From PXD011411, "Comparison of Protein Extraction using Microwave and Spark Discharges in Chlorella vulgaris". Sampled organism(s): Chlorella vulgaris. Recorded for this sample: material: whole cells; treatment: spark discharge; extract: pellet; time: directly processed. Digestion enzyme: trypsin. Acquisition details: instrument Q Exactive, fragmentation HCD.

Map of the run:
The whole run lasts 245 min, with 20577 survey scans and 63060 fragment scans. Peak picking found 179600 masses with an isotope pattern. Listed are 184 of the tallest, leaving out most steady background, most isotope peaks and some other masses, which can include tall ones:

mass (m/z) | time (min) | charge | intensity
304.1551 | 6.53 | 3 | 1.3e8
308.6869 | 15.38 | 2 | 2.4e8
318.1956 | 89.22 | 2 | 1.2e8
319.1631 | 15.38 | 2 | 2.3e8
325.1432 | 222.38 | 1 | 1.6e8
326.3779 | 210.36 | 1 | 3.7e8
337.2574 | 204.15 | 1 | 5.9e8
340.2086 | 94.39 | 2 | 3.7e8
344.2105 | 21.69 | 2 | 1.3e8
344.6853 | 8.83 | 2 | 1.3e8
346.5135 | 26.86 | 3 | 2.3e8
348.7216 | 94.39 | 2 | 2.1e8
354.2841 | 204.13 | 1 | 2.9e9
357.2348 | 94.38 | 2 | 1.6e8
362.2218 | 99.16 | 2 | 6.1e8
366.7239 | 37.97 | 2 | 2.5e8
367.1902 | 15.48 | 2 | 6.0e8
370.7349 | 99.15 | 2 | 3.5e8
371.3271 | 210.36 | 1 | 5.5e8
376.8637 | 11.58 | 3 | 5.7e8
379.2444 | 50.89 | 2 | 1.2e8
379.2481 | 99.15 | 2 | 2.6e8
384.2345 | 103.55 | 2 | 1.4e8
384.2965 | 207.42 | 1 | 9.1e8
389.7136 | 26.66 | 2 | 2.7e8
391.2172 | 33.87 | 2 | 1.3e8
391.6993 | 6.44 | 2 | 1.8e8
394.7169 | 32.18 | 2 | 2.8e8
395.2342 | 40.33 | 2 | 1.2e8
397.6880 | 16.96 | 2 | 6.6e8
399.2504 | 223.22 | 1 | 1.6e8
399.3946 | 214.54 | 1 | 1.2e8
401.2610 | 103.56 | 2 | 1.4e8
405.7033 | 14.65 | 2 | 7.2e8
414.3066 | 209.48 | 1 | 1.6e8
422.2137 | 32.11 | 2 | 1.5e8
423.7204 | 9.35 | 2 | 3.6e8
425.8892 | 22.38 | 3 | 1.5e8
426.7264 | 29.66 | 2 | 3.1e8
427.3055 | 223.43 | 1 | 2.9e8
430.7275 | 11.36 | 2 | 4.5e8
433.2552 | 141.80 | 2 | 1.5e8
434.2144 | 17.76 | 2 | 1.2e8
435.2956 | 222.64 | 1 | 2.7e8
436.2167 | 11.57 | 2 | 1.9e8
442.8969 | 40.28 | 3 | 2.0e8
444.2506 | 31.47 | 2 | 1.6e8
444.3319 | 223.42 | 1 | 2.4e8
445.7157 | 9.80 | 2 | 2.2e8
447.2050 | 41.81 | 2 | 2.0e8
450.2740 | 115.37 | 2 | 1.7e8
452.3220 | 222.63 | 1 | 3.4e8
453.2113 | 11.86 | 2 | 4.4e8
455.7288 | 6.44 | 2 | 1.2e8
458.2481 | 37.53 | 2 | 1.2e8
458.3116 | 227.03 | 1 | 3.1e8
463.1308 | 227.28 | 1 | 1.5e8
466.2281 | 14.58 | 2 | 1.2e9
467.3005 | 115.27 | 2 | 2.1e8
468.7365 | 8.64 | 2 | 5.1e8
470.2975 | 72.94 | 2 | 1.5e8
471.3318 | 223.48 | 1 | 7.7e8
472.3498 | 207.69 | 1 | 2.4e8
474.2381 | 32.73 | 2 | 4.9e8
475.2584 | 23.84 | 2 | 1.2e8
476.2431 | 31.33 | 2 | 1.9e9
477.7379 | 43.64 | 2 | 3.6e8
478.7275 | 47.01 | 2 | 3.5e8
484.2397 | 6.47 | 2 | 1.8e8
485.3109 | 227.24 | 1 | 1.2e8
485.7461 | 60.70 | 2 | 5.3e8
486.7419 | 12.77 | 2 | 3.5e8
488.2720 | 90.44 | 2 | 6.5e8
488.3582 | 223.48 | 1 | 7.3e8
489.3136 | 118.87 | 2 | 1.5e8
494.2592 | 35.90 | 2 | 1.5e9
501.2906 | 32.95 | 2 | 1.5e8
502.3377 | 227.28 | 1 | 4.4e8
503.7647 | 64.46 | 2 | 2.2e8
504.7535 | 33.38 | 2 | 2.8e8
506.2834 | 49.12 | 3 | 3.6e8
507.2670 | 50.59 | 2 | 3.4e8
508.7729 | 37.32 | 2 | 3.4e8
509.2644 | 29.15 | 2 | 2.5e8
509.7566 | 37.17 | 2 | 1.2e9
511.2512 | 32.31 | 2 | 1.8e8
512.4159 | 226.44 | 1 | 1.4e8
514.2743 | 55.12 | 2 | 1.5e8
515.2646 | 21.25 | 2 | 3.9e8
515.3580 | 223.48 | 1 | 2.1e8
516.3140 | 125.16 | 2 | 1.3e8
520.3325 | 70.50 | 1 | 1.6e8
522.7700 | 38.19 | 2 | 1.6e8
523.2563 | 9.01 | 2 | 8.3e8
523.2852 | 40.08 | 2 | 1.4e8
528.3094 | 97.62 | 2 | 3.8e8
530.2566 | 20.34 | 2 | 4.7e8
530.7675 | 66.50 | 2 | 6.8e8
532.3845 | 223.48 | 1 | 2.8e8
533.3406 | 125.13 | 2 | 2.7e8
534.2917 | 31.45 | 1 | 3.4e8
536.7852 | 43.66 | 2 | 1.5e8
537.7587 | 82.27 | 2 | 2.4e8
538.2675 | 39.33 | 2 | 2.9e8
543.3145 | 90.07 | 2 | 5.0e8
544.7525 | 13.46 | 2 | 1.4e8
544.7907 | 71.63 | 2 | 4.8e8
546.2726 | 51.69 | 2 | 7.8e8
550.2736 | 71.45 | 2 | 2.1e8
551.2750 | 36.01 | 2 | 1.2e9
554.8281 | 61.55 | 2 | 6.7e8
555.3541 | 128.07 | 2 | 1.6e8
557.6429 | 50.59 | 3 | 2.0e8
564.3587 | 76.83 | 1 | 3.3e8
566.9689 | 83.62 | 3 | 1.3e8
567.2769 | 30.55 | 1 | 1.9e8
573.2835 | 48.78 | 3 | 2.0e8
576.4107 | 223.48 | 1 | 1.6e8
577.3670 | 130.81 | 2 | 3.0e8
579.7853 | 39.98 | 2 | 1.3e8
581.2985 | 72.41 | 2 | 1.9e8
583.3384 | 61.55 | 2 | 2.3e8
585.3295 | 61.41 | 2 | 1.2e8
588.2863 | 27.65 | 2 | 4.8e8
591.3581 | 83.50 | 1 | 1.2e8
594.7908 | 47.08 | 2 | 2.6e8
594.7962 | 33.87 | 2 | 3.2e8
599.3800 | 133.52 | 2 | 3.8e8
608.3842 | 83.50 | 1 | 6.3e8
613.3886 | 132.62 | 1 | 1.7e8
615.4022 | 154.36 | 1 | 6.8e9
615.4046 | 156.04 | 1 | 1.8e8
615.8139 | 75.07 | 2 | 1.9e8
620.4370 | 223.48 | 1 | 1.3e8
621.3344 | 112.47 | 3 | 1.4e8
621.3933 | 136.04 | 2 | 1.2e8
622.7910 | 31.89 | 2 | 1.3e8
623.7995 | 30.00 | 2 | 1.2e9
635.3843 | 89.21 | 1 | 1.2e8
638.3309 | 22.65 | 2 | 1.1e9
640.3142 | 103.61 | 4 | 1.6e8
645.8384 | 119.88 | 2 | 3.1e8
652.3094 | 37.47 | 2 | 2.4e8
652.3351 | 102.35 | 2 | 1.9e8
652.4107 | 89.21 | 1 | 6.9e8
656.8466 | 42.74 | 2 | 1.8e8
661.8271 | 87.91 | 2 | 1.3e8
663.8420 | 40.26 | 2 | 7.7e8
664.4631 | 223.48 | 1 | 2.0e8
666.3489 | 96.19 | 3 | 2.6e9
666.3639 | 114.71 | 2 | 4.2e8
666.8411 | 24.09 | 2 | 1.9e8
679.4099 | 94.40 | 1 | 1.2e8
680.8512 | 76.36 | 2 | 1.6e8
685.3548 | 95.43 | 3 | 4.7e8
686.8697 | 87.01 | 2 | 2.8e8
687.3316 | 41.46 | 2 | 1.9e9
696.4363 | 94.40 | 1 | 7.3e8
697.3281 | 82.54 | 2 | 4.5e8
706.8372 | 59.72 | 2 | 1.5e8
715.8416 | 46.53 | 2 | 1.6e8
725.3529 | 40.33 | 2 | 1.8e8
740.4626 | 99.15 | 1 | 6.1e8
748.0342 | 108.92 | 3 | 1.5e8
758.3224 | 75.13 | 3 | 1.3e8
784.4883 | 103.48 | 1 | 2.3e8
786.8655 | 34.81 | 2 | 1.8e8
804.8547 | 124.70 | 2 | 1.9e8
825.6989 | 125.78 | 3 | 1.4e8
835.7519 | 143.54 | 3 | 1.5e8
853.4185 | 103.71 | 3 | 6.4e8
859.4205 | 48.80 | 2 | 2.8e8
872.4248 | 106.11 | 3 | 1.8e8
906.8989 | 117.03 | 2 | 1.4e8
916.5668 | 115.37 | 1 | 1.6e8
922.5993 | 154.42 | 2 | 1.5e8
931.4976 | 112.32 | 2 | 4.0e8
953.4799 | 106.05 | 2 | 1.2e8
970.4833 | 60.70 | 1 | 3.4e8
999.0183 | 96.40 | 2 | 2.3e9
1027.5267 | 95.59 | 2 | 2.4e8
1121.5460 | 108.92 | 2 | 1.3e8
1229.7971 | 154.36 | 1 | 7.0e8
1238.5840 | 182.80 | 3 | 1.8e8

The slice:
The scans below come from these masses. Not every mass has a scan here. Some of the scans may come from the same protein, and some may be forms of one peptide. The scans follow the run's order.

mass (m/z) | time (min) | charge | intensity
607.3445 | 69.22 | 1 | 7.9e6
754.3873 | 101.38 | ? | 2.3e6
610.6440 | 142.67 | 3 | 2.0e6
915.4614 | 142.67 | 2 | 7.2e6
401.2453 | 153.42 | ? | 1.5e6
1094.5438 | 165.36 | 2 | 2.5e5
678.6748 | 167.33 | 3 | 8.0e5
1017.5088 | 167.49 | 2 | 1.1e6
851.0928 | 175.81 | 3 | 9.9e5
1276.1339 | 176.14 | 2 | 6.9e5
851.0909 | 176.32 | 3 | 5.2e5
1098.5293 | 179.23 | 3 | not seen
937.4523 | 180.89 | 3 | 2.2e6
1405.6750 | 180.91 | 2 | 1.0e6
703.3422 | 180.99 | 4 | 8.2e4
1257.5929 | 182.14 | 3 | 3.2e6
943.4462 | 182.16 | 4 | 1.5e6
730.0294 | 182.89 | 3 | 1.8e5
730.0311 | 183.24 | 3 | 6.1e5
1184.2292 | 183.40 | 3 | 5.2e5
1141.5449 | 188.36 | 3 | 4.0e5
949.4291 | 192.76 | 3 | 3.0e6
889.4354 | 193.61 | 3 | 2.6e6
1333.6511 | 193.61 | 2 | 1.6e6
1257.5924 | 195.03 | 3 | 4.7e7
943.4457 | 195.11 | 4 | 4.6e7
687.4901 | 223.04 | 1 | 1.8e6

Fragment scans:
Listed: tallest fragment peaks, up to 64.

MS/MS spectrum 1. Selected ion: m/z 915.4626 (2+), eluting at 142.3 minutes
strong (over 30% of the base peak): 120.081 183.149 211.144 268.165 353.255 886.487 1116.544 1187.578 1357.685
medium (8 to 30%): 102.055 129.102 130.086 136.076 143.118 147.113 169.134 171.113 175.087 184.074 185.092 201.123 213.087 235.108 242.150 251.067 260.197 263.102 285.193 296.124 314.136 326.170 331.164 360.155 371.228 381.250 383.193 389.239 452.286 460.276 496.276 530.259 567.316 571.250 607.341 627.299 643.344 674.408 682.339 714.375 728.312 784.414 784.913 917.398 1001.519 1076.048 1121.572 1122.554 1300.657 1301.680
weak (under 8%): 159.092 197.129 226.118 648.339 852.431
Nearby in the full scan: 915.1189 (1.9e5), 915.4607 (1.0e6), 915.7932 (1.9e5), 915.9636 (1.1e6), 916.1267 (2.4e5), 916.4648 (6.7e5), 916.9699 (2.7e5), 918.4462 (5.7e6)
Fragment annotation:
- y1 +K, 147.113
- y2 +L, 260.197
- y3 +E, 389.239
- y4 +A, 460.276
- y6 +TL, 674.408
- y8 +PD, 886.487
- y9 +D, 1001.519
- y10 +D, 1116.544
- y11 +A, 1187.578
- y12 +L, 1300.657
- y13 +G, 1357.685
- y15++ +PL, 784.414
- b2 +FD, 263.102
- b3 +P, 360.155
- b5 +LG, 530.259
- b6 +L, 643.344
- b7 +A, 714.375
- y1-H2O, 129.102
- y1-NH3, 130.086
- y3-H2O, 371.228
- a2, 235.108
- LG-CO internal, 143.118
- LG internal, 171.113
- PL-CO internal, 183.149
- DP-CO internal, 185.092
- PL internal, 211.144
- DP internal, 213.087
- GLA internal, 242.150
- PLG internal, 268.165
- PDT-H2O internal, 296.124
- PDT internal, 314.136
- DPL internal, 326.170
- PLGL internal, 381.250
- DPLG internal, 383.193
- PLGLA internal, 452.286
- PLGLAD internal, 567.316
- PDTLAE internal, 627.299
- imm. E, 102.055
- imm. F, 120.081
- y15++ isotope, 784.913
Proposed peptide: FDPLGLADDPDTLAELK (99%)
Source protein: Chlorophyll a-b binding protein, chloroplastic (D9Q98_002614, A0A9D4YZI8)

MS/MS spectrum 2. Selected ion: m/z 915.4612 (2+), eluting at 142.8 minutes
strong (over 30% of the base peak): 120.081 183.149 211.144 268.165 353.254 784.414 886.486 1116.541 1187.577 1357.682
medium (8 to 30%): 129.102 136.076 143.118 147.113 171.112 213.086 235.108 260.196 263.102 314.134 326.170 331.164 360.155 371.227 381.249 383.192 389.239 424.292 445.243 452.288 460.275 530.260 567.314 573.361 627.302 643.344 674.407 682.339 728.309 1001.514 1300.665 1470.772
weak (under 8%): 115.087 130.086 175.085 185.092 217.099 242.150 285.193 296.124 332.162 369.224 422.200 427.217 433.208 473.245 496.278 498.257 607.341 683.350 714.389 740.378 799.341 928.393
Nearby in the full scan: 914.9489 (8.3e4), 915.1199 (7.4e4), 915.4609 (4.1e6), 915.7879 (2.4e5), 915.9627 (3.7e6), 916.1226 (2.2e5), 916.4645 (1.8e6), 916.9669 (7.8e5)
The same precursor as scan 1. Recurring here: that scan's y6, y8, y9, y10, y11, y12, y13 and y15++.
Fragment annotation:
- y1 +K, 147.113
- y2 +L, 260.196
- y3 +E, 389.239
- y4 +A, 460.275
- y5 +L, 573.361
- y6 +T, 674.407
- y8 +PD, 886.486
- y9 +D, 1001.514
- y10 +D, 1116.541
- y11 +A, 1187.577
- y12 +L, 1300.665
- y13 +G, 1357.682
- y14 +L, 1470.772
- y15++ +P, 784.414
- b2 +FD, 263.102
- b3 +P, 360.155
- b5 +LG, 530.260
- b6 +L, 643.344
- y1-H2O, 129.102
- y1-NH3, 130.086
- y3-H2O, 371.227
- a2, 235.108
- a3, 332.162
- LG-CO internal, 143.118
- LG internal, 171.112
- PL-CO internal, 183.149
- DP-CO internal, 185.092
- PL internal, 211.144
- DP internal, 213.086
- GLA internal, 242.150
- PLG internal, 268.165
- PDT-H2O internal, 296.124
- PDT internal, 314.134
- DPL internal, 326.170
- PLGL internal, 381.249
- DPLG internal, 383.192
- PDTL internal, 427.217
- PLGLA internal, 452.288
- PDTLA internal, 498.257
- PLGLAD internal, 567.314
- PDTLAE internal, 627.302
- imm. F, 120.081
Proposed peptide: FDPLGLADDPDTLAELK (99%)
Source protein: Chlorophyll a-b binding protein, chloroplastic (D9Q98_002614, A0A9D4YZI8)

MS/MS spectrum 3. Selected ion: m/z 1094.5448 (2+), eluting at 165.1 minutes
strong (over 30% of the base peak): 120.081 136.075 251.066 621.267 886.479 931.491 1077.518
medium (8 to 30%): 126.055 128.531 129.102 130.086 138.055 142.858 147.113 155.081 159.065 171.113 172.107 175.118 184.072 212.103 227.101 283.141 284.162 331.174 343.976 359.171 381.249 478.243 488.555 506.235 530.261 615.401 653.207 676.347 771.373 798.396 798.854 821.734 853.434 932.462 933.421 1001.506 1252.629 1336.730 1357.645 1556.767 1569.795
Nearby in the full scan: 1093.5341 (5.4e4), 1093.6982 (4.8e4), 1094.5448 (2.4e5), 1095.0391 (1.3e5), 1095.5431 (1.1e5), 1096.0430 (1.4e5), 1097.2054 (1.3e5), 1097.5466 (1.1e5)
Against scan 1, the neutral mass is about 358.16 Da heavier. Shared peaks include that scan's y1 and y8. Shifted by that mass: scan 1's b2 to 621.267 (b6 here), b6 to 1001.506 (b10 here).
Fragment annotation:
- y1 +K, 147.113
- y8, 886.479
- b2 +PG, 155.081
- b3 +G, 212.103
- b4 +F, 359.171
- b5 +F, 506.235
- b6 +D, 621.267
- b10, 1001.506
- y1-H2O, 129.102
- y1-NH3, 130.086
- a4, 331.174
- a5, 478.243
- PLGL internal, 381.249
- imm. F, 120.081
Proposed peptide: PGGFFDPLGLADDPDTLAELK (90%)
Source protein: Chlorophyll a-b binding protein, chloroplastic (D9Q98_002614, A0A9D4YZI8)

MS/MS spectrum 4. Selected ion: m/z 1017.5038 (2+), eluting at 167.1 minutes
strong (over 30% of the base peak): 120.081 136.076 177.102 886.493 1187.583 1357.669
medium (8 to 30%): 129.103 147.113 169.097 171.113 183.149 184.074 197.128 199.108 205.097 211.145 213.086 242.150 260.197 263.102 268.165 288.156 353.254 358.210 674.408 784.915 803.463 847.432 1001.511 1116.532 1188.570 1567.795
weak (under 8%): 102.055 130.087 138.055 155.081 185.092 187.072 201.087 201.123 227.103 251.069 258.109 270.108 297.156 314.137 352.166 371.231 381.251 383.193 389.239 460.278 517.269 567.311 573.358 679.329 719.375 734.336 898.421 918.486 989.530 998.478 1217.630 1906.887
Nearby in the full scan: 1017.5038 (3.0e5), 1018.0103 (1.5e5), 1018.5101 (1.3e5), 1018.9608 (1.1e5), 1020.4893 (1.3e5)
Compared with scan 3, this peptide measures about 154.08 Da lighter. Recurring here: scan 3's y1 and y8. Moved by the same mass: that scan's b10 to 847.432 (b8 here).
Fragment annotation:
- y1 +K, 147.113
- y2 +L, 260.197
- y3 +E, 389.239
- y4 +A, 460.278
- y5 +L, 573.358
- y6 +T, 674.408
- y8 +PD, 886.493
- y9 +D, 1001.511
- y10 +D, 1116.532
- y11 +A, 1187.583
- y13 +GL, 1357.669
- y15 +PL, 1567.795
- b2 +GF, 205.097
- b3 +F, 352.166
- b7, 734.336
- b8 +L, 847.432
- b9 +A, 918.486
- y1-H2O, 129.103
- y1-NH3, 130.087
- y3-H2O, 371.231
- a2, 177.102
- LG internal, 171.113
- PL-CO internal, 183.149
- DP-CO internal, 185.092
- AD internal, 187.072
- AE internal, 201.087
- PL internal, 211.145
- DP internal, 213.086
- GLA internal, 242.150
- FD internal, 263.102
- PLG internal, 268.165
- PDT internal, 314.137
- PLGL internal, 381.251
- DPLG internal, 383.193
- PLGLAD internal, 567.311
- imm. E, 102.055
- imm. F, 120.081
Proposed peptide: GFFDPLGLADDPDTLAELK (99%)
Source protein: Chlorophyll a-b binding protein, chloroplastic (D9Q98_002614, A0A9D4YZI8)

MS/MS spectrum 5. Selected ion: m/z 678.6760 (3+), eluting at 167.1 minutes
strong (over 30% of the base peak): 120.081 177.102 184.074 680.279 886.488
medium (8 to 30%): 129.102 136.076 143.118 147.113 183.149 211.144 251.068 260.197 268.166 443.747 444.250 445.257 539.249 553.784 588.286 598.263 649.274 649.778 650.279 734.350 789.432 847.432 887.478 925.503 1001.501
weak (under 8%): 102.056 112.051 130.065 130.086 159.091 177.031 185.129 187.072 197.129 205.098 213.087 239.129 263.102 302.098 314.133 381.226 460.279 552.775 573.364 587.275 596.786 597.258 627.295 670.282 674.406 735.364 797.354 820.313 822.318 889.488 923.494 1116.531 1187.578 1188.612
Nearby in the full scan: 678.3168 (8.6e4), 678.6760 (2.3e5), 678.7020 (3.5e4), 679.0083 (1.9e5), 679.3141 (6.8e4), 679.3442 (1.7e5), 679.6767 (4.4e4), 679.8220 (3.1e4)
Same neutral mass as scan 4, in a different charge state and at about the same time. The peaks in common include that scan's y2, y4, y5, y6, y8, y9, y10 and y11.
Fragment annotation:
- y1 +K, 147.113
- y2 +L, 260.197
- y4 +AE, 460.279
- y5 +L, 573.364
- y6 +T, 674.406
- y7 +D, 789.432
- y8 +P, 886.488
- y8++, 443.747
- y9 +D, 1001.501
- y10 +D, 1116.531
- y11 +A, 1187.578
- b2 +GF, 205.098
- b7, 734.350
- b8 +L, 847.432
- y1-H2O, 129.102
- y1-NH3, 130.086
- a2, 177.102
- PLG internal, 268.166
- ADD internal, 302.098
- PDT internal, 314.133
- PDTLAE internal, 627.295
- imm. E, 102.056
- imm. F, 120.081
- y8++ isotope, 444.250
Proposed peptide: GFFDPLGLADDPDTLAELK (99%)
Source protein: Chlorophyll a-b binding protein, chloroplastic (D9Q98_002614, A0A9D4YZI8)

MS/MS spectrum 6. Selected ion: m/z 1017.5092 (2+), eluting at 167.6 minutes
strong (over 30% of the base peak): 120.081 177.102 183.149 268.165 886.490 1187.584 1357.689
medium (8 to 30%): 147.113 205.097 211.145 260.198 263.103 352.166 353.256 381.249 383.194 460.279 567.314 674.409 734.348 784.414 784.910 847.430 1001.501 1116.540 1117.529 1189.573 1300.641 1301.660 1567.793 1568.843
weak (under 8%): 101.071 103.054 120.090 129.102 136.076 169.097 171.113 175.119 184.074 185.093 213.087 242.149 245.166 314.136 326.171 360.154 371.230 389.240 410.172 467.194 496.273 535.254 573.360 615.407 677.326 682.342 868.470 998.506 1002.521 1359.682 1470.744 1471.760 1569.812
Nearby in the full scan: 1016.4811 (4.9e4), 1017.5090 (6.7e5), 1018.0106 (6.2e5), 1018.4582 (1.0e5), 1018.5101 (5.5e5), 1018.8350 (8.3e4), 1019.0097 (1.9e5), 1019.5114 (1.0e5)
The same neutral mass as scan 5, at another charge. The peaks in common include scan 5's y2, y4, y5, y6, y8, y9, y10 and y11.
Fragment annotation:
- y1 +K, 147.113
- y2 +L, 260.198
- y3 +E, 389.240
- y4 +A, 460.279
- y5 +L, 573.360
- y6 +T, 674.409
- y8 +PD, 886.490
- y9 +D, 1001.501
- y10 +D, 1116.540
- y11 +A, 1187.584
- y13 +GL, 1357.689
- y15++ +PL, 784.414
- b2 +GF, 205.097
- b3 +F, 352.166
- b4 +D, 467.194
- b6 +PL, 677.326
- b7 +G, 734.348
- b8 +L, 847.430
- y1-H2O, 129.102
- y3-H2O, 371.230
- y8-H2O, 868.470
- a2, 177.102
- LG internal, 171.113
- PL-CO internal, 183.149
- DP-CO internal, 185.093
- PL internal, 211.145
- DP internal, 213.087
- GLA internal, 242.149
- FD internal, 263.103
- PLG internal, 268.165
- PDT internal, 314.136
- DPL internal, 326.171
- FDP internal, 360.154
- PLGL internal, 381.249
- DPLG internal, 383.194
- FFD internal, 410.172
- PLGLAD internal, 567.314
- imm. F, 120.081
- y15++ isotope, 784.910
Proposed peptide: GFFDPLGLADDPDTLAELK (99%)
Source protein: Chlorophyll a-b binding protein, chloroplastic (D9Q98_002614, A0A9D4YZI8)

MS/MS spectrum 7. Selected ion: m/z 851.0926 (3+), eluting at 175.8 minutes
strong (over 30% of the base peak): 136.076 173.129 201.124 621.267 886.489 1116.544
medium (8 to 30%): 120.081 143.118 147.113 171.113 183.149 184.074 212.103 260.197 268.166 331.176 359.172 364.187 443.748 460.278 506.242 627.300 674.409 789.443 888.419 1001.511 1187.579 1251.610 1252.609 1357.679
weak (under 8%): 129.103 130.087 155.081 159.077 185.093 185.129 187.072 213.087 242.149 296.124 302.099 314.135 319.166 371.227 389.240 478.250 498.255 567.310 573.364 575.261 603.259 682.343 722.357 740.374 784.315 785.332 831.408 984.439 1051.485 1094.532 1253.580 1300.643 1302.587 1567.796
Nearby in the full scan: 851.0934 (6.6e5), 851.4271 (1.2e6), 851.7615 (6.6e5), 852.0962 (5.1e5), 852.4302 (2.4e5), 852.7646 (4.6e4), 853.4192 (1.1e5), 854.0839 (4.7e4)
Relative to scan 3, this peptide measures about 363.18 Da heavier. The peaks in common include scan 3's y1 and y8. Shifted by that mass: scan 3's b4 to 722.357 (b7 here), b6 to 984.439 (b9 here).
Fragment annotation:
- y1 +K, 147.113
- y2 +L, 260.197
- y3 +E, 389.240
- y4 +A, 460.278
- y5 +L, 573.364
- y6 +T, 674.409
- y7 +D, 789.443
- y8 +P, 886.489
- y8++, 443.748
- y9 +D, 1001.511
- y10 +D, 1116.544
- y11 +A, 1187.579
- y13 +GL, 1357.679
- y21++, 1094.532
- b2 +SL, 201.124
- b3 +Y, 364.187
- b7, 722.357
- b9 +FD, 984.439
- b12 +PLG, 1251.610
- y1-H2O, 129.103
- y1-NH3, 130.087
- y3-H2O, 371.227
- a2, 173.129
- LG-CO internal, 143.118
- PG internal, 155.081
- AD-CO internal, 159.077
- LG internal, 171.113
- DP-CO internal, 185.093
- LA internal, 185.129
- AD internal, 187.072
- PGG internal, 212.103
- DP internal, 213.087
- GLA internal, 242.149
- PLG internal, 268.166
- PDT-H2O internal, 296.124
- ADD internal, 302.099
- PDT internal, 314.135
- PGGF internal, 359.172
- PDTLA internal, 498.255
- PGGFF internal, 506.242
- PGGFFD internal, 621.267
- PDTLAE internal, 627.300
- imm. F, 120.081
- imm. Y, 136.076
- b12 isotope, 1252.609
Proposed peptide: SLYPGGFFDPLGLADDPDTLAELK (99%)
Source protein: Chlorophyll a-b binding protein, chloroplastic (D9Q98_002614, A0A9D4YZI8)

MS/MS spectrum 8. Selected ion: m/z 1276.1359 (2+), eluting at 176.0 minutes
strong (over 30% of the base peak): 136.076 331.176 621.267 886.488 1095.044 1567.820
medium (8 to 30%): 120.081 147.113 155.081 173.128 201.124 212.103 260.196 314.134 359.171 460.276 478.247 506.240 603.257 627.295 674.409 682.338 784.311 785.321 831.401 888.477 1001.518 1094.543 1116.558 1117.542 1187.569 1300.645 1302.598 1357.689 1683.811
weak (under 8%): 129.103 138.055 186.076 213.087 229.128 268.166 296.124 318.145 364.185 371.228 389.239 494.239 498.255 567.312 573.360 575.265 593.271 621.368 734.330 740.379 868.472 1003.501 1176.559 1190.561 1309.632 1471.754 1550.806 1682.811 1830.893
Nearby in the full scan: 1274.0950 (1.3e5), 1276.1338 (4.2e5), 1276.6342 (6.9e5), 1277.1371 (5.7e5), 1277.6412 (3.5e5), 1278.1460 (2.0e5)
Same neutral mass as scan 7, at another charge and at about the same time. The peaks in common include scan 7's y4, y5, y6, y8, y9, y11, y13 and y21++.
Fragment annotation:
- y1 +K, 147.113
- y2 +L, 260.196
- y3 +E, 389.239
- y4 +A, 460.276
- y5 +L, 573.360
- y6 +T, 674.409
- y8 +PD, 886.488
- y9 +D, 1001.518
- y11 +AD, 1187.569
- y13 +GL, 1357.689
- y15 +PL, 1567.820
- y21++, 1094.543
- b2 +SL, 201.124
- b3 +Y, 364.185
- y1-H2O, 129.103
- y3-H2O, 371.228
- y8-H2O, 868.472
- y15-NH3, 1550.806
- b11-H2O, 1176.559
- a2, 173.128
- PG internal, 155.081
- PGG internal, 212.103
- DP internal, 213.087
- PLG internal, 268.166
- PDT-H2O internal, 296.124
- PDT internal, 314.134
- YPG internal, 318.145
- PGGF internal, 359.171
- PDTLA internal, 498.255
- PGGFF internal, 506.240
- PLGLAD internal, 567.312
- PGGFFD internal, 621.267
- PDTLAE internal, 627.295
- imm. F, 120.081
- imm. Y, 136.076
- y21++ isotope, 1095.044
Proposed peptide: SLYPGGFFDPLGLADDPDTLAELK (99%)
Source protein: Chlorophyll a-b binding protein, chloroplastic (D9Q98_002614, A0A9D4YZI8)

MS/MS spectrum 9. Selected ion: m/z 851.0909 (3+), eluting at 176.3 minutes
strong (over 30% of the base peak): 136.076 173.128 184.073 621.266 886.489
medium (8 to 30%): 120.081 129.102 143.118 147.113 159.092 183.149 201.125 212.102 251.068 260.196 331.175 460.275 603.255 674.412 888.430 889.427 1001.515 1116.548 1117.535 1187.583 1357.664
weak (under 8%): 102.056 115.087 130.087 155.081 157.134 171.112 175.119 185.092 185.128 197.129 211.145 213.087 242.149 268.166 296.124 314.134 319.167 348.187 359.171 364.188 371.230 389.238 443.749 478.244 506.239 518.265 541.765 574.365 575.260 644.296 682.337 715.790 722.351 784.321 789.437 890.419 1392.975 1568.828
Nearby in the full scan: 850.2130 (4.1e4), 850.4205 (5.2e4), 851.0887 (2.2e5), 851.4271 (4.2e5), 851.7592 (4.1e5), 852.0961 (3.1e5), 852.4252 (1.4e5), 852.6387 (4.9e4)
Same precursor as scan 7. The peaks in common include scan 7's y6, y7, y8, y8++, y9, y10, y11 and y13.
Fragment annotation:
- y1 +K, 147.113
- y2 +L, 260.196
- y3 +E, 389.238
- y4 +A, 460.275
- y6 +TL, 674.412
- y7 +D, 789.437
- y8 +P, 886.489
- y8++, 443.749
- y9 +D, 1001.515
- y10 +D, 1116.548
- y11 +A, 1187.583
- y13 +GL, 1357.664
- b2 +SL, 201.125
- b3 +Y, 364.188
- b5 +PG, 518.265
- b7 +GF, 722.351
- y1-H2O, 129.102
- y1-NH3, 130.087
- y3-H2O, 371.230
- a2, 173.128
- LG-CO internal, 143.118
- PG internal, 155.081
- LA-CO internal, 157.134
- LG internal, 171.112
- PL-CO internal, 183.149
- DP-CO internal, 185.092
- LA internal, 185.128
- PL internal, 211.145
- PGG internal, 212.102
- DP internal, 213.087
- GLA internal, 242.149
- PLG internal, 268.166
- PDT-H2O internal, 296.124
- PDT internal, 314.134
- PGGF internal, 359.171
- PGGFF internal, 506.239
- PGGFFD internal, 621.266
- imm. E, 102.056
- imm. F, 120.081
- imm. Y, 136.076
Proposed peptide: SLYPGGFFDPLGLADDPDTLAELK (99%)
Source protein: Chlorophyll a-b binding protein, chloroplastic (D9Q98_002614, A0A9D4YZI8)

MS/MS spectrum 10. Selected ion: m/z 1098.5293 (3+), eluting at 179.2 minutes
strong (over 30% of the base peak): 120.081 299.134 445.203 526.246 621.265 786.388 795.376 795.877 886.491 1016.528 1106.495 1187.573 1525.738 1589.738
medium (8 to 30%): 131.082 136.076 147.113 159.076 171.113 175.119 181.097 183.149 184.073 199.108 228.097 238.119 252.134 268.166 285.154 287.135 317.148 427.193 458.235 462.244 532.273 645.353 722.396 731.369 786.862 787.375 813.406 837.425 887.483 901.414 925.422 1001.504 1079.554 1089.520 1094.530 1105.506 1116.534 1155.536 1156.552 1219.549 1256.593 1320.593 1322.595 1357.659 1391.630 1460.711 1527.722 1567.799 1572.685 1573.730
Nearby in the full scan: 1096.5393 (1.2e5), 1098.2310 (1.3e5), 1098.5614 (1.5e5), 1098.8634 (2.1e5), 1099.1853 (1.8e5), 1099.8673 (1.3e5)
Compared with scan 8, this peptide measures about 742.31 Da heavier. The peaks in common include that scan's y1, y8, y9, y11, y15 and y21++. Moved by the same mass: that scan's b3 to 1106.495 (b11 here).
Fragment annotation:
- y1 +K, 147.113
- y8, 886.491
- y9 +D, 1001.504
- y10 +D, 1116.534
- y11 +A, 1187.573
- y13 +GL, 1357.659
- y15 +PL, 1567.799
- y21++, 1094.530
- b11, 1106.495
- b10-H2O, 925.422
- imm. F, 120.081
- imm. Y, 136.076
Proposed peptide: GPVETSGDSLYPGGFFDPLGLADDPDTLAELK (90%)
Source protein: Chlorophyll a-b binding protein, chloroplastic (D9Q98_002614, A0A9D4YZI8)

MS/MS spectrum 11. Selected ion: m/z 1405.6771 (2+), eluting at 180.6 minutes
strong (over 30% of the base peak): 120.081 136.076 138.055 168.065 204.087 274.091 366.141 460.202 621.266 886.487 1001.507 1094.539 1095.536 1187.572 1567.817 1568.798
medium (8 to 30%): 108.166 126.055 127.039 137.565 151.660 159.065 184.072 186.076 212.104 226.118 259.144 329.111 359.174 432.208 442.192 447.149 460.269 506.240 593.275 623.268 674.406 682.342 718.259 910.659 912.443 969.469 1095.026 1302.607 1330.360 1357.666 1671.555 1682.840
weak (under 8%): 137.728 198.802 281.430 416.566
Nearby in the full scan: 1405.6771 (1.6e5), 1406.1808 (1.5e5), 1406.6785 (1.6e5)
Relative to scan 8, the neutral mass is about 259.08 Da heavier. The peaks in common include scan 8's y4, y6, y8, y9, y11, y13, y15 and y21++. Moved by the same mass: that scan's b2 to 460.202 (b5 here), b3 to 623.268 (b6 here).
Fragment annotation:
- y4, 460.269
- y6 +TL, 674.406
- y8 +PD, 886.487
- y9 +D, 1001.507
- y11 +AD, 1187.572
- y13 +GL, 1357.666
- y15 +PL, 1567.817
- y16 +D, 1682.840
- y21++, 1094.539
- b5, 460.202
- b6 +Y, 623.268
- b4-H2O, 329.111
- b5-H2O, 442.192
- a5, 432.208
- PGGFF internal, 506.240
- PGGFFD internal, 621.266
- imm. F, 120.081
- imm. Y, 136.076
Proposed peptide: SGDSLYPGGFFDPLGLADDPDTLAELK (90%)
Source protein: Chlorophyll a-b binding protein, chloroplastic (D9Q98_002614, A0A9D4YZI8)

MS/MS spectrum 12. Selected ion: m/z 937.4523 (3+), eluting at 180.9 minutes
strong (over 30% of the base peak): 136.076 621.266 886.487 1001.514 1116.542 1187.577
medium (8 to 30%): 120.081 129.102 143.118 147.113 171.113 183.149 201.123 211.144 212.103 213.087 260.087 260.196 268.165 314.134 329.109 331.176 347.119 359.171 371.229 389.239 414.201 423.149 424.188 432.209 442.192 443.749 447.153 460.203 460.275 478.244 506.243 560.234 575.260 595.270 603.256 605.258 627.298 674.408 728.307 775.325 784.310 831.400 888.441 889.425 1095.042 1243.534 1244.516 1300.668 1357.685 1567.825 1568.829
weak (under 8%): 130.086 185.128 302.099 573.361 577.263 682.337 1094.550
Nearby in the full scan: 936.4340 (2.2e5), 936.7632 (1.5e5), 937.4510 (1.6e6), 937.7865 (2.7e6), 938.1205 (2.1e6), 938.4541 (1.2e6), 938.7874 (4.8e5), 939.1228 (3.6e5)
Same neutral mass as scan 11, in a different charge state and at about the same time. Shared peaks include that scan's y4, y6, y8, y9, y11, y13, y15 and y21++.
Fragment annotation:
- y1 +K, 147.113
- y2 +L, 260.196
- y3 +E, 389.239
- y4 +A, 460.275
- y5 +L, 573.361
- y6 +T, 674.408
- y8 +PD, 886.487
- y8++, 443.749
- y9 +D, 1001.514
- y10 +D, 1116.542
- y11 +A, 1187.577
- y12 +L, 1300.668
- y13 +G, 1357.685
- y15 +PL, 1567.825
- y21++, 1094.550
- b3 +SGD, 260.087
- b4 +S, 347.119
- b5 +L, 460.203
- b12, 1243.534
- y1-H2O, 129.102
- y1-NH3, 130.086
- y3-H2O, 371.229
- b4-H2O, 329.109
- b5-H2O, 442.192
- b6-H2O, 605.258
- a5, 432.209
- LG-CO internal, 143.118
- LG internal, 171.113
- PL-CO internal, 183.149
- LA internal, 185.128
- SL internal, 201.123
- PL internal, 211.144
- PGG internal, 212.103
- DP internal, 213.087
- PLG internal, 268.165
- ADD internal, 302.099
- PDT internal, 314.134
- PGGF internal, 359.171
- PGGFF internal, 506.243
- PGGFFD internal, 621.266
- PDTLAE internal, 627.298
- imm. F, 120.081
- imm. Y, 136.076
- y15 isotope, 1568.829
Proposed peptide: SGDSLYPGGFFDPLGLADDPDTLAELK (99%)
Source protein: Chlorophyll a-b binding protein, chloroplastic (D9Q98_002614, A0A9D4YZI8)

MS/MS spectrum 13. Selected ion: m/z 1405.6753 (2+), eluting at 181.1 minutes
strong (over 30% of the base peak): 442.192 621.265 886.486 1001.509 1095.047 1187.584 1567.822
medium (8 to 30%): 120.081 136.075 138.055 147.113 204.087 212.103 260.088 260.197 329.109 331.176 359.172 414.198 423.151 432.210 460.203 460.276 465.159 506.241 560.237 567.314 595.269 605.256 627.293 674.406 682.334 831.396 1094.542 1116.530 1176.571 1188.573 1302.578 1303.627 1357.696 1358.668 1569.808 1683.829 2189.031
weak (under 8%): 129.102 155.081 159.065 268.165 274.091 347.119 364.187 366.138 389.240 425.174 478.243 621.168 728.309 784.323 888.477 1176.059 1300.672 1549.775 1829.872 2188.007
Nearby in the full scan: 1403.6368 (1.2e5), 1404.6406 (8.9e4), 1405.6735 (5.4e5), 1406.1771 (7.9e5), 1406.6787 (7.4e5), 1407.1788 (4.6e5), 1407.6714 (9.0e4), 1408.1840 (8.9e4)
Same neutral mass as scan 12, in a different charge state and at about the same time. Recurring here: scan 12's y8, y9, y10, y11, y12, y13, y15 and y21++.
Fragment annotation:
- y1 +K, 147.113
- y2 +L, 260.197
- y3 +E, 389.240
- y4 +A, 460.276
- y6 +TL, 674.406
- y8 +PD, 886.486
- y9 +D, 1001.509
- y10 +D, 1116.530
- y11 +A, 1187.584
- y12 +L, 1300.672
- y13 +G, 1357.696
- y15 +PL, 1567.822
- y21++, 1094.542
- b3 +SGD, 260.088
- b4 +S, 347.119
- b5 +L, 460.203
- y1-H2O, 129.102
- b4-H2O, 329.109
- b5-H2O, 442.192
- b6-H2O, 605.256
- a5, 432.210
- PG internal, 155.081
- PGG internal, 212.103
- PLG internal, 268.165
- PGGF internal, 359.172
- SLY internal, 364.187
- PGGFF internal, 506.241
- PLGLAD internal, 567.314
- PGGFFD internal, 621.265
- imm. F, 120.081
- imm. Y, 136.075
- y21++ isotope, 1095.047
Proposed peptide: SGDSLYPGGFFDPLGLADDPDTLAELK (99%)
Source protein: Chlorophyll a-b binding protein, chloroplastic (D9Q98_002614, A0A9D4YZI8)

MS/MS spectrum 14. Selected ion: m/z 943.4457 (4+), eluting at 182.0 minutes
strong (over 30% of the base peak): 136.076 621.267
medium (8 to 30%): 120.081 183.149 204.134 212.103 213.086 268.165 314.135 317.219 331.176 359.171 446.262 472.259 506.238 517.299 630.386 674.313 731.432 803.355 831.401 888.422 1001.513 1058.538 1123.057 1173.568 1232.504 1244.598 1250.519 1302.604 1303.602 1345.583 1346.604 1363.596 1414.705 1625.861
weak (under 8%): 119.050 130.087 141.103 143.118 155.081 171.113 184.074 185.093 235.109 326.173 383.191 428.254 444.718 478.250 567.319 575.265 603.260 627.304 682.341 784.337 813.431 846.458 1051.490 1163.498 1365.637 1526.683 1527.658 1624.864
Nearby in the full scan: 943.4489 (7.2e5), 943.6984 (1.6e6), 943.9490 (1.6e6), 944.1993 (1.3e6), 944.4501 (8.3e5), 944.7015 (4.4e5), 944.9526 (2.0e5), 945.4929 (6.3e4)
Fragment annotation: -
Proposed peptide: no reliable match

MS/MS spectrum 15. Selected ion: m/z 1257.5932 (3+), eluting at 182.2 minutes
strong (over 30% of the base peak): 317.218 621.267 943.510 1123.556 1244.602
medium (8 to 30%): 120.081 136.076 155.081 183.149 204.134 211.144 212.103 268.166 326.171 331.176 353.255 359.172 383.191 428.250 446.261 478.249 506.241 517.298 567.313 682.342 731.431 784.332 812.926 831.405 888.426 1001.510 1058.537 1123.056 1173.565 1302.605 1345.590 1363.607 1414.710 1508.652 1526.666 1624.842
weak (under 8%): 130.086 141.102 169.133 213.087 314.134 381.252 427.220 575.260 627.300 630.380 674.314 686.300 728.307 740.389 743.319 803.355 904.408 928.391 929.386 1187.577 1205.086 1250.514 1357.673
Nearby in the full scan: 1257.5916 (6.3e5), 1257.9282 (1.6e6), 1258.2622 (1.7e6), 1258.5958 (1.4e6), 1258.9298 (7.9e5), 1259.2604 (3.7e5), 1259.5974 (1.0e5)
Fragment annotation: -
Proposed peptide: no peptide assigned

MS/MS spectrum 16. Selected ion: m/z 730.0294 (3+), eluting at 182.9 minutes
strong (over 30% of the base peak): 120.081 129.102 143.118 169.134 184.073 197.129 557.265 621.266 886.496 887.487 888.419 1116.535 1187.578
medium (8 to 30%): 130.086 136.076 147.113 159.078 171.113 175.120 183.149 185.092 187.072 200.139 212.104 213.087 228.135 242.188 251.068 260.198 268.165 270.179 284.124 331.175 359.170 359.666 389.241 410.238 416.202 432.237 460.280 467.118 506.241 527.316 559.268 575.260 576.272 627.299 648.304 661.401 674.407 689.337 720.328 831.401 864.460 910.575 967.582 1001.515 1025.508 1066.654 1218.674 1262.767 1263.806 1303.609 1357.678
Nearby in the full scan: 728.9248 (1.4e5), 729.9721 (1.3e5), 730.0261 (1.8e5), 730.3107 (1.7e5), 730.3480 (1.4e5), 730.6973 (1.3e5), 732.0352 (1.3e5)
The same neutral mass as scan 3, at another charge, but 18 min later. Recurring here: scan 3's b3, b4, b5, b6, b10, y1 and y8.
Fragment annotation:
- y1 +K, 147.113
- y2 +L, 260.198
- y3 +E, 389.241
- y4 +A, 460.280
- y6 +TL, 674.407
- y8 +PD, 886.496
- y10 +DD, 1116.535
- y13 +GLA, 1357.678
- b3 +PGG, 212.104
- b4 +F, 359.170
- b5 +F, 506.241
- b6 +D, 621.266
- b8 +PL, 831.401
- b9 +G, 888.419
- b10 +L, 1001.515
- b12 +AD, 1187.578
- y1-H2O, 129.102
- y1-NH3, 130.086
- y2-H2O, 242.188
- a4, 331.175
- LG-CO internal, 143.118
- AD-CO internal, 159.078
- LG internal, 171.113
- DP-CO internal, 185.092
- AD internal, 187.072
- DP internal, 213.087
- PLG internal, 268.165
- PDTLAE internal, 627.299
- imm. F, 120.081
Proposed peptide: PGGFFDPLGLADDPDTLAELK (99%)
Source protein: Chlorophyll a-b binding protein, chloroplastic (D9Q98_002614, A0A9D4YZI8)

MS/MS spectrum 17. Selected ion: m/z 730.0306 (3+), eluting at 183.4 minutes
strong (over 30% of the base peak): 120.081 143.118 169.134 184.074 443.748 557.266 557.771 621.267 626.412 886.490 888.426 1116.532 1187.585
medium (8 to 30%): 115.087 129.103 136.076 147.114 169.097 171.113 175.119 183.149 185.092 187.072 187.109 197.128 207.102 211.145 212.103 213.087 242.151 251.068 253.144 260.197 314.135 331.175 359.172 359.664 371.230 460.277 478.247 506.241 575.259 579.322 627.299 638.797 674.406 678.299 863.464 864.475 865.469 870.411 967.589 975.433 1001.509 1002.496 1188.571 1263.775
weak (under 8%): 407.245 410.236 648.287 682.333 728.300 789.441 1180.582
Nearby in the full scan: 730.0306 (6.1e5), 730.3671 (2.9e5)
Same precursor as scan 16. Recurring here: scan 16's b9, b10, b12, y1, y2, y4, y6 and y8.
Fragment annotation:
- y1 +K, 147.114
- y2 +L, 260.197
- y4 +AE, 460.277
- y6 +TL, 674.406
- y7 +D, 789.441
- y8 +P, 886.490
- y8++, 443.748
- b3 +PGG, 212.103
- b4 +F, 359.172
- b5 +F, 506.241
- b6 +D, 621.267
- b9 +PLG, 888.426
- b10 +L, 1001.509
- b12 +AD, 1187.585
- y1-H2O, 129.103
- y3-H2O, 371.230
- b9-H2O, 870.411
- a4, 331.175
- a5, 478.247
- LG-CO internal, 143.118
- LG internal, 171.113
- PL-CO internal, 183.149
- DP-CO internal, 185.092
- AD internal, 187.072
- PL internal, 211.145
- DP internal, 213.087
- GLA internal, 242.151
- PDT internal, 314.135
- PDTLAE internal, 627.299
- imm. F, 120.081
Proposed peptide: PGGFFDPLGLADDPDTLAELK (99%)
Source protein: Chlorophyll a-b binding protein, chloroplastic (D9Q98_002614, A0A9D4YZI8)

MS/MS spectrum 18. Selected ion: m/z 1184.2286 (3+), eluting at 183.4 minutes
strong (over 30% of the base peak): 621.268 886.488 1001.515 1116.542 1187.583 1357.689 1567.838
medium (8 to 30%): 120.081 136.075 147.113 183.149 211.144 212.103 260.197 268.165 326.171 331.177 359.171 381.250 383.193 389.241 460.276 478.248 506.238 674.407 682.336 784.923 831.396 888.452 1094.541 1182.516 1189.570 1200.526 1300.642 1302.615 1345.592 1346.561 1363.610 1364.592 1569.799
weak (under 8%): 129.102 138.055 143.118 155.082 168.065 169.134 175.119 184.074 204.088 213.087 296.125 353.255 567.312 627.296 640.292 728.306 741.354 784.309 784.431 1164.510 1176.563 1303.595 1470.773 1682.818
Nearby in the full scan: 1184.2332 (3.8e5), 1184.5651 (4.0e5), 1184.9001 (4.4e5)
Against scan 10, the neutral mass is about 257.10 Da heavier. The peaks in common include scan 10's y1, y8, y9, y10, y11, y13 and y21++. Shifted by that mass: that scan's b11 to 1363.610 (b14 here).
Fragment annotation:
- y1 +K, 147.113
- y2 +L, 260.197
- y3 +E, 389.241
- y4 +A, 460.276
- y6 +TL, 674.407
- y8 +PD, 886.488
- y9 +D, 1001.515
- y10 +D, 1116.542
- y11 +A, 1187.583
- y12 +L, 1300.642
- y13 +G, 1357.689
- y14 +L, 1470.773
- y15 +P, 1567.838
- y16 +D, 1682.818
- y21++, 1094.541
- b7, 640.292
- b8 +T, 741.354
- b13, 1200.526
- b14 +Y, 1363.610
- y1-H2O, 129.102
- b13-H2O, 1182.516
- b14-H2O, 1345.592
- GP internal, 155.082
- PL-CO internal, 183.149
- PL internal, 211.144
- PGG internal, 212.103
- DP internal, 213.087
- PLG internal, 268.165
- PVE internal, 326.171
- PGGF internal, 359.171
- PLGL internal, 381.250
- EGPV internal, 383.193
- PGGFF internal, 506.238
- PLGLAD internal, 567.312
- PGGFFD internal, 621.268
- PDTLAE internal, 627.296
- imm. F, 120.081
- imm. Y, 136.075
Proposed peptide: AGEGPVETSGDSLYPGGFFDPLGLADDPDTLAELK (99%)
Source protein: Chlorophyll a-b binding protein, chloroplastic (D9Q98_002614, A0A9D4YZI8)

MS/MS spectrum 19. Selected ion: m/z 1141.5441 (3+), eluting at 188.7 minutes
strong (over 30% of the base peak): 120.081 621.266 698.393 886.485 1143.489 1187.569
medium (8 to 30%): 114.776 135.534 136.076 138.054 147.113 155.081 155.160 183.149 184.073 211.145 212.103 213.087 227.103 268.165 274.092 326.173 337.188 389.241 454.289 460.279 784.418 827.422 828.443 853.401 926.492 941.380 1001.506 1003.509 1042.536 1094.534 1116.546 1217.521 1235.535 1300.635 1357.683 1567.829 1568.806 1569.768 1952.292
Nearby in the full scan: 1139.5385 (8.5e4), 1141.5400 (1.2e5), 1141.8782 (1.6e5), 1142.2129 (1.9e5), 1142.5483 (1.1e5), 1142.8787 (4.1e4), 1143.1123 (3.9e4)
Against scan 18, this peptide measures about 128.05 Da lighter. Recurring here: that scan's y4, y8, y9, y10, y11, y13, y15 and y21++. Shifted by that mass: scan 18's b14 to 1235.535 (b12 here).
Fragment annotation:
- y1 +K, 147.113
- y3 +EL, 389.241
- y4 +A, 460.279
- y8, 886.485
- y9 +D, 1001.506
- y10 +D, 1116.546
- y11 +A, 1187.569
- y13 +GL, 1357.683
- y15 +PL, 1567.829
- y15++, 784.418
- y21++, 1094.534
- b12, 1235.535
- b10-H2O, 941.380
- b12-H2O, 1217.521
- GP internal, 155.081
- PL-CO internal, 183.149
- PL internal, 211.145
- PGG internal, 212.103
- DP internal, 213.087
- PLG internal, 268.165
- PVE internal, 326.173
- PGGFFD internal, 621.266
- imm. F, 120.081
- imm. Y, 136.076
Proposed peptide: EGPVETSGDSLYPGGFFDPLGLADDPDTLAELK (90%)
Source protein: Chlorophyll a-b binding protein, chloroplastic (D9Q98_002614, A0A9D4YZI8)

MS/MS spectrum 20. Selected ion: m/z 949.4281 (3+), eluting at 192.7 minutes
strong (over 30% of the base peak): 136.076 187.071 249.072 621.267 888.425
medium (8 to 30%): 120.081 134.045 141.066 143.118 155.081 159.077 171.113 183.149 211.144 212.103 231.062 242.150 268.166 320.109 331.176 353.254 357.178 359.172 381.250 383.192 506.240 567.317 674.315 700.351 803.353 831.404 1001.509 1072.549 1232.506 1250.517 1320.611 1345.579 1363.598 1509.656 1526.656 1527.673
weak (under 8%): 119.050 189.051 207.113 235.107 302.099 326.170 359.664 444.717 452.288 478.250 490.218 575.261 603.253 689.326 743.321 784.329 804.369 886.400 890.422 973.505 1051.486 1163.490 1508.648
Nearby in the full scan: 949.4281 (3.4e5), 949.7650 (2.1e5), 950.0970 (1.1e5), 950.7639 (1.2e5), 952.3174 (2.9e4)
Fragment annotation:
- y1 +D, 134.045
- y2 +D, 249.072
- y3 +A, 320.109
- y5 +GL, 490.218
- y7 +PL, 700.351
- y13, 1320.611
- b2 +YA, 235.107
- b7, 674.315
- b8 +E, 803.353
- b12, 1163.490
- b13 +S, 1250.517
- b14 +L, 1363.598
- b15 +Y, 1526.656
- y2-H2O, 231.062
- y3-H2O, 302.099
- b9-H2O, 886.400
- b13-H2O, 1232.506
- b14-H2O, 1345.579
- b15-H2O, 1508.648
- a2, 207.113
- LG-CO internal, 143.118
- GP internal, 155.081
- GE-CO internal, 159.077
- LG internal, 171.113
- PL-CO internal, 183.149
- GE internal, 187.071
- PL internal, 211.144
- PGG internal, 212.103
- GLA internal, 242.150
- PLG internal, 268.166
- PVE internal, 326.170
- GLAD internal, 357.178
- PGGF internal, 359.172
- PLGL internal, 381.250
- EGPV internal, 383.192
- PLGLA internal, 452.288
- PGGFF internal, 506.240
- PLGLAD internal, 567.317
- PGGFFD internal, 621.267
- imm. F, 120.081
- imm. Y, 136.076
- b15-H2O isotope, 1509.656
Proposed peptide: YAGEGPVETSGDSLYPGGFFDPLGLADD (90%)
Source protein: Chlorophyll a-b binding protein, chloroplastic (D9Q98_002614, A0A9D4YZI8)

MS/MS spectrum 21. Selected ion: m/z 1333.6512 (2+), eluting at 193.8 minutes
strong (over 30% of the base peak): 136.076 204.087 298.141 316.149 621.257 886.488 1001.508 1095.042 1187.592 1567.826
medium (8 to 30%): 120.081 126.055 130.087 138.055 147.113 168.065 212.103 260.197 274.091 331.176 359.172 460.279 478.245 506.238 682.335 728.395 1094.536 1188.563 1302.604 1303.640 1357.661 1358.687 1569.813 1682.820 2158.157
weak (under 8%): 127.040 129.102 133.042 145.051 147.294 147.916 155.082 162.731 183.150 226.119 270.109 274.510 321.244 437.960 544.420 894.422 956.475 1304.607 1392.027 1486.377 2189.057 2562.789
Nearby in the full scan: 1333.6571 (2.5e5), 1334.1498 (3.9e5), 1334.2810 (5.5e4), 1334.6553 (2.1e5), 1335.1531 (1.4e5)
Compared with scan 8, the neutral mass is about 115.03 Da heavier. Shared peaks include that scan's y2, y4, y8, y9, y11, y13, y15 and y21++. Moved by the same mass: that scan's b2 to 316.149 (b3 here).
Fragment annotation:
- y1 +K, 147.113
- y2 +L, 260.197
- y4 +AE, 460.279
- y8, 886.488
- y9 +D, 1001.508
- y11 +AD, 1187.592
- y13 +GL, 1357.661
- y15 +PL, 1567.826
- y16 +D, 1682.820
- y21++, 1094.536
- b3 +DSL, 316.149
- y1-H2O, 129.102
- y1-NH3, 130.087
- b3-H2O, 298.141
- PG internal, 155.082
- PGG internal, 212.103
- PGGF internal, 359.172
- PGGFF internal, 506.238
- imm. F, 120.081
- imm. Y, 136.076
- y21++ isotope, 1095.042
Proposed peptide: DSLYPGGFFDPLGLADDPDTLAELK (90%)
Source protein: Chlorophyll a-b binding protein, chloroplastic (D9Q98_002614, A0A9D4YZI8)

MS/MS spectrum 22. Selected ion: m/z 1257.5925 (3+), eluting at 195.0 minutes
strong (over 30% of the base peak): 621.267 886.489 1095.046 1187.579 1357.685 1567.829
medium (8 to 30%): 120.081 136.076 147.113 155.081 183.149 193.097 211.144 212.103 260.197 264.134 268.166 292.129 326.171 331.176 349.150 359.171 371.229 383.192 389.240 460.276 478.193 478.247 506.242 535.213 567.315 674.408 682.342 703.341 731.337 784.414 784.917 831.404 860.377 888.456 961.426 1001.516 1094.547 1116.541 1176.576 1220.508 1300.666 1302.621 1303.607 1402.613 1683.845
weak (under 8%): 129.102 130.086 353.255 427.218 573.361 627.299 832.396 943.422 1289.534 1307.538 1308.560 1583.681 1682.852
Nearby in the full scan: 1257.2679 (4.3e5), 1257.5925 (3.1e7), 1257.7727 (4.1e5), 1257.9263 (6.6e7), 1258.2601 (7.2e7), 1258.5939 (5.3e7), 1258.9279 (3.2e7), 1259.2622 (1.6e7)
Compared with scan 18, the neutral mass is about 220.09 Da heavier. Shared peaks include scan 18's y9, y10, y11, y12, y13, y15, y16 and y21++. Shifted by that mass: that scan's b7 to 860.377 (b8 here), b8 to 961.426 (b9 here), b14 to 1583.681 (b15 here).
Fragment annotation:
- y1 +K, 147.113
- y2 +L, 260.197
- y3 +E, 389.240
- y4 +A, 460.276
- y5 +L, 573.361
- y6 +T, 674.408
- y8 +PD, 886.489
- y9 +D, 1001.516
- y10 +D, 1116.541
- y11 +A, 1187.579
- y12 +L, 1300.666
- y13 +G, 1357.685
- y15 +PL, 1567.829
- y15++, 784.414
- y16 +D, 1682.852
- y21++, 1094.547
- b2 +(cam)-YA, 292.129
- b3 +G, 349.150
- b4 +E, 478.193
- b5 +G, 535.213
- b7 +PV, 731.337
- b8 +E, 860.377
- b9 +T, 961.426
- b12 +SGD, 1220.508
- b13 +S, 1307.538
- b15 +LY, 1583.681
- y1-H2O, 129.102
- y1-NH3, 130.086
- y3-H2O, 371.229
- b9-H2O, 943.422
- b13-H2O, 1289.534
- b14-H2O, 1402.613
- a1, 193.097
- a2, 264.134
- a7, 703.341
- GP internal, 155.081
- PL-CO internal, 183.149
- PL internal, 211.144
- PGG internal, 212.103
- PLG internal, 268.166
- PVE internal, 326.171
- PGGF internal, 359.171
- EGPV internal, 383.192
- PVET internal, 427.218
- PGGFF internal, 506.242
- PLGLAD internal, 567.315
- PGGFFD internal, 621.267
- PDTLAE internal, 627.299
- imm. F, 120.081
- imm. Y, 136.076
- y15++ isotope, 784.917
- y21++ isotope, 1095.046
- y16 isotope, 1683.845
Proposed peptide: (cam)-YAGEGPVETSGDSLYPGGFFDPLGLADDPDTLAELK (70%)
Source protein: Chlorophyll a-b binding protein, chloroplastic (D9Q98_002614, A0A9D4YZI8), if the peptide is right

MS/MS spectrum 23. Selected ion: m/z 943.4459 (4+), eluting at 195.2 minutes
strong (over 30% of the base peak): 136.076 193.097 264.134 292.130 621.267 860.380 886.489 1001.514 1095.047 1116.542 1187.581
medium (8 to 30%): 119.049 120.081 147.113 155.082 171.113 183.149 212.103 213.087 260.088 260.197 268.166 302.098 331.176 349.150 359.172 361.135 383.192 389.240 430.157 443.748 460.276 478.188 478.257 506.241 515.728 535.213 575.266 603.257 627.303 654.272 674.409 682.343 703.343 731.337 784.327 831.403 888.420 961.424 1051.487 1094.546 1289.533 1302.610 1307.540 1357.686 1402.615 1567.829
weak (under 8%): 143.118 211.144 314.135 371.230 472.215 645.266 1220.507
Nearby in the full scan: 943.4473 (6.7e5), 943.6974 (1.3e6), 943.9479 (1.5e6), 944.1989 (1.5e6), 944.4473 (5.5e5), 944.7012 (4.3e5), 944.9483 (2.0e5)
Compared with scan 18, this peptide measures about 220.09 Da heavier. The peaks in common include scan 18's y6, y8, y9, y10, y11, y13, y15 and y21++. Moved by the same mass: scan 18's b7 to 860.380 (b8 here), b8 to 961.424 (b9 here).
Fragment annotation:
- y1 +K, 147.113
- y2 +L, 260.197
- y3 +E, 389.240
- y4 +A, 460.276
- y6 +TL, 674.409
- y8 +PD, 886.489
- y8++, 443.748
- y9 +D, 1001.514
- y10 +D, 1116.542
- y11 +A, 1187.581
- y13 +GL, 1357.686
- y15 +PL, 1567.829
- y21++, 1094.546
- y35++++, 888.420
- b2 +(cam)-YA, 292.130
- b3 +G, 349.150
- b5 +EG, 535.213
- b7 +PV, 731.337
- b8 +E, 860.380
- b9 +T, 961.424
- b12 +SGD, 1220.507
- b13 +S, 1307.540
- y3-H2O, 371.230
- b13-H2O, 1289.533
- b14-H2O, 1402.615
- a1, 193.097
- a2, 264.134
- a7, 703.343
- LG-CO internal, 143.118
- GP internal, 155.082
- LG internal, 171.113
- PL-CO internal, 183.149
- PL internal, 211.144
- PGG internal, 212.103
- DP internal, 213.087
- SGD internal, 260.088
- PLG internal, 268.166
- ADD internal, 302.098
- PDT internal, 314.135
- PGGF internal, 359.172
- TSGD internal, 361.135
- EGPV internal, 383.192
- PGGFF internal, 506.241
- PGGFFD internal, 621.267
- PDTLAE internal, 627.303
- imm. F, 120.081
- imm. Y, 136.076
- y21++ isotope, 1095.047
Proposed peptide: (cam)-YAGEGPVETSGDSLYPGGFFDPLGLADDPDTLAELK (70%)
Source protein: Chlorophyll a-b binding protein, chloroplastic (D9Q98_002614, A0A9D4YZI8), if the peptide is right

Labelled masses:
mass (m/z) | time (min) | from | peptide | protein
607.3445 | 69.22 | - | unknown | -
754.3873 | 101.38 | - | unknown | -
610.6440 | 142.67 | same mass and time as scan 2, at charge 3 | FDPLGLADDPDTLAELK | Chlorophyll a-b binding protein, chloroplastic (A0A9D4YZI8)
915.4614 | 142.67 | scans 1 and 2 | FDPLGLADDPDTLAELK | Chlorophyll a-b binding protein, chloroplastic (A0A9D4YZI8)
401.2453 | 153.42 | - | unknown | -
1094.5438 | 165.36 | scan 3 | PGGFFDPLGLADDPDTLAELK | Chlorophyll a-b binding protein, chloroplastic (A0A9D4YZI8)
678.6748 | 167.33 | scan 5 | GFFDPLGLADDPDTLAELK | Chlorophyll a-b binding protein, chloroplastic (A0A9D4YZI8)
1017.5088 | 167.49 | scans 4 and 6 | GFFDPLGLADDPDTLAELK | Chlorophyll a-b binding protein, chloroplastic (A0A9D4YZI8)
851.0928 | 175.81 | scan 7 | SLYPGGFFDPLGLADDPDTLAELK | Chlorophyll a-b binding protein, chloroplastic (A0A9D4YZI8)
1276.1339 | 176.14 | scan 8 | SLYPGGFFDPLGLADDPDTLAELK | Chlorophyll a-b binding protein, chloroplastic (A0A9D4YZI8)
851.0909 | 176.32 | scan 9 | SLYPGGFFDPLGLADDPDTLAELK | Chlorophyll a-b binding protein, chloroplastic (A0A9D4YZI8)
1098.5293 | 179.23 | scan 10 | GPVETSGDSLYPGGFFDPLGLADDPDTLAELK | Chlorophyll a-b binding protein, chloroplastic (A0A9D4YZI8)
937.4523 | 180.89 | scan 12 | SGDSLYPGGFFDPLGLADDPDTLAELK | Chlorophyll a-b binding protein, chloroplastic (A0A9D4YZI8)
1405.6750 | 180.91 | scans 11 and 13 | SGDSLYPGGFFDPLGLADDPDTLAELK | Chlorophyll a-b binding protein, chloroplastic (A0A9D4YZI8)
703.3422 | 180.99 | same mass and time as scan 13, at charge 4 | SGDSLYPGGFFDPLGLADDPDTLAELK | Chlorophyll a-b binding protein, chloroplastic (A0A9D4YZI8)
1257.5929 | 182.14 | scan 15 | unknown | -
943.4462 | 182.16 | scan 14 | unknown | -
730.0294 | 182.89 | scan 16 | PGGFFDPLGLADDPDTLAELK | Chlorophyll a-b binding protein, chloroplastic (A0A9D4YZI8)
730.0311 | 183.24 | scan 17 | PGGFFDPLGLADDPDTLAELK | Chlorophyll a-b binding protein, chloroplastic (A0A9D4YZI8)
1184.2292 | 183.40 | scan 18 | AGEGPVETSGDSLYPGGFFDPLGLADDPDTLAELK | Chlorophyll a-b binding protein, chloroplastic (A0A9D4YZI8)
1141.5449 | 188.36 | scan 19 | EGPVETSGDSLYPGGFFDPLGLADDPDTLAELK | Chlorophyll a-b binding protein, chloroplastic (A0A9D4YZI8)
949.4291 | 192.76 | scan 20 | YAGEGPVETSGDSLYPGGFFDPLGLADD | Chlorophyll a-b binding protein, chloroplastic (A0A9D4YZI8)
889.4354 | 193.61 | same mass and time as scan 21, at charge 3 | DSLYPGGFFDPLGLADDPDTLAELK | Chlorophyll a-b binding protein, chloroplastic (A0A9D4YZI8)
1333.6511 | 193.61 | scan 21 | DSLYPGGFFDPLGLADDPDTLAELK | Chlorophyll a-b binding protein, chloroplastic (A0A9D4YZI8)
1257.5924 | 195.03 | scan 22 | (cam)-YAGEGPVETSGDSLYPGGFFDPLGLADDPDTLAELK (uncertain) | Chlorophyll a-b binding protein, chloroplastic (A0A9D4YZI8), if the peptide is right
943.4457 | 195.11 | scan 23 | (cam)-YAGEGPVETSGDSLYPGGFFDPLGLADDPDTLAELK (uncertain) | Chlorophyll a-b binding protein, chloroplastic (A0A9D4YZI8), if the peptide is right
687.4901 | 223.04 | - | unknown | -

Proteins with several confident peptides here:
- Scans 1, 2, 3, 4, 5, 6, 7, 8, 9, 10, 11, 12, 13, 16, 17, 18, 19, 20 and 21: 10 peptides of Chlorophyll a-b binding protein, chloroplastic (D9Q98_002614, A0A9D4YZI8). These scans cover residues 162-197 of its 252 residues. Scans 22 and 23 may belong here too.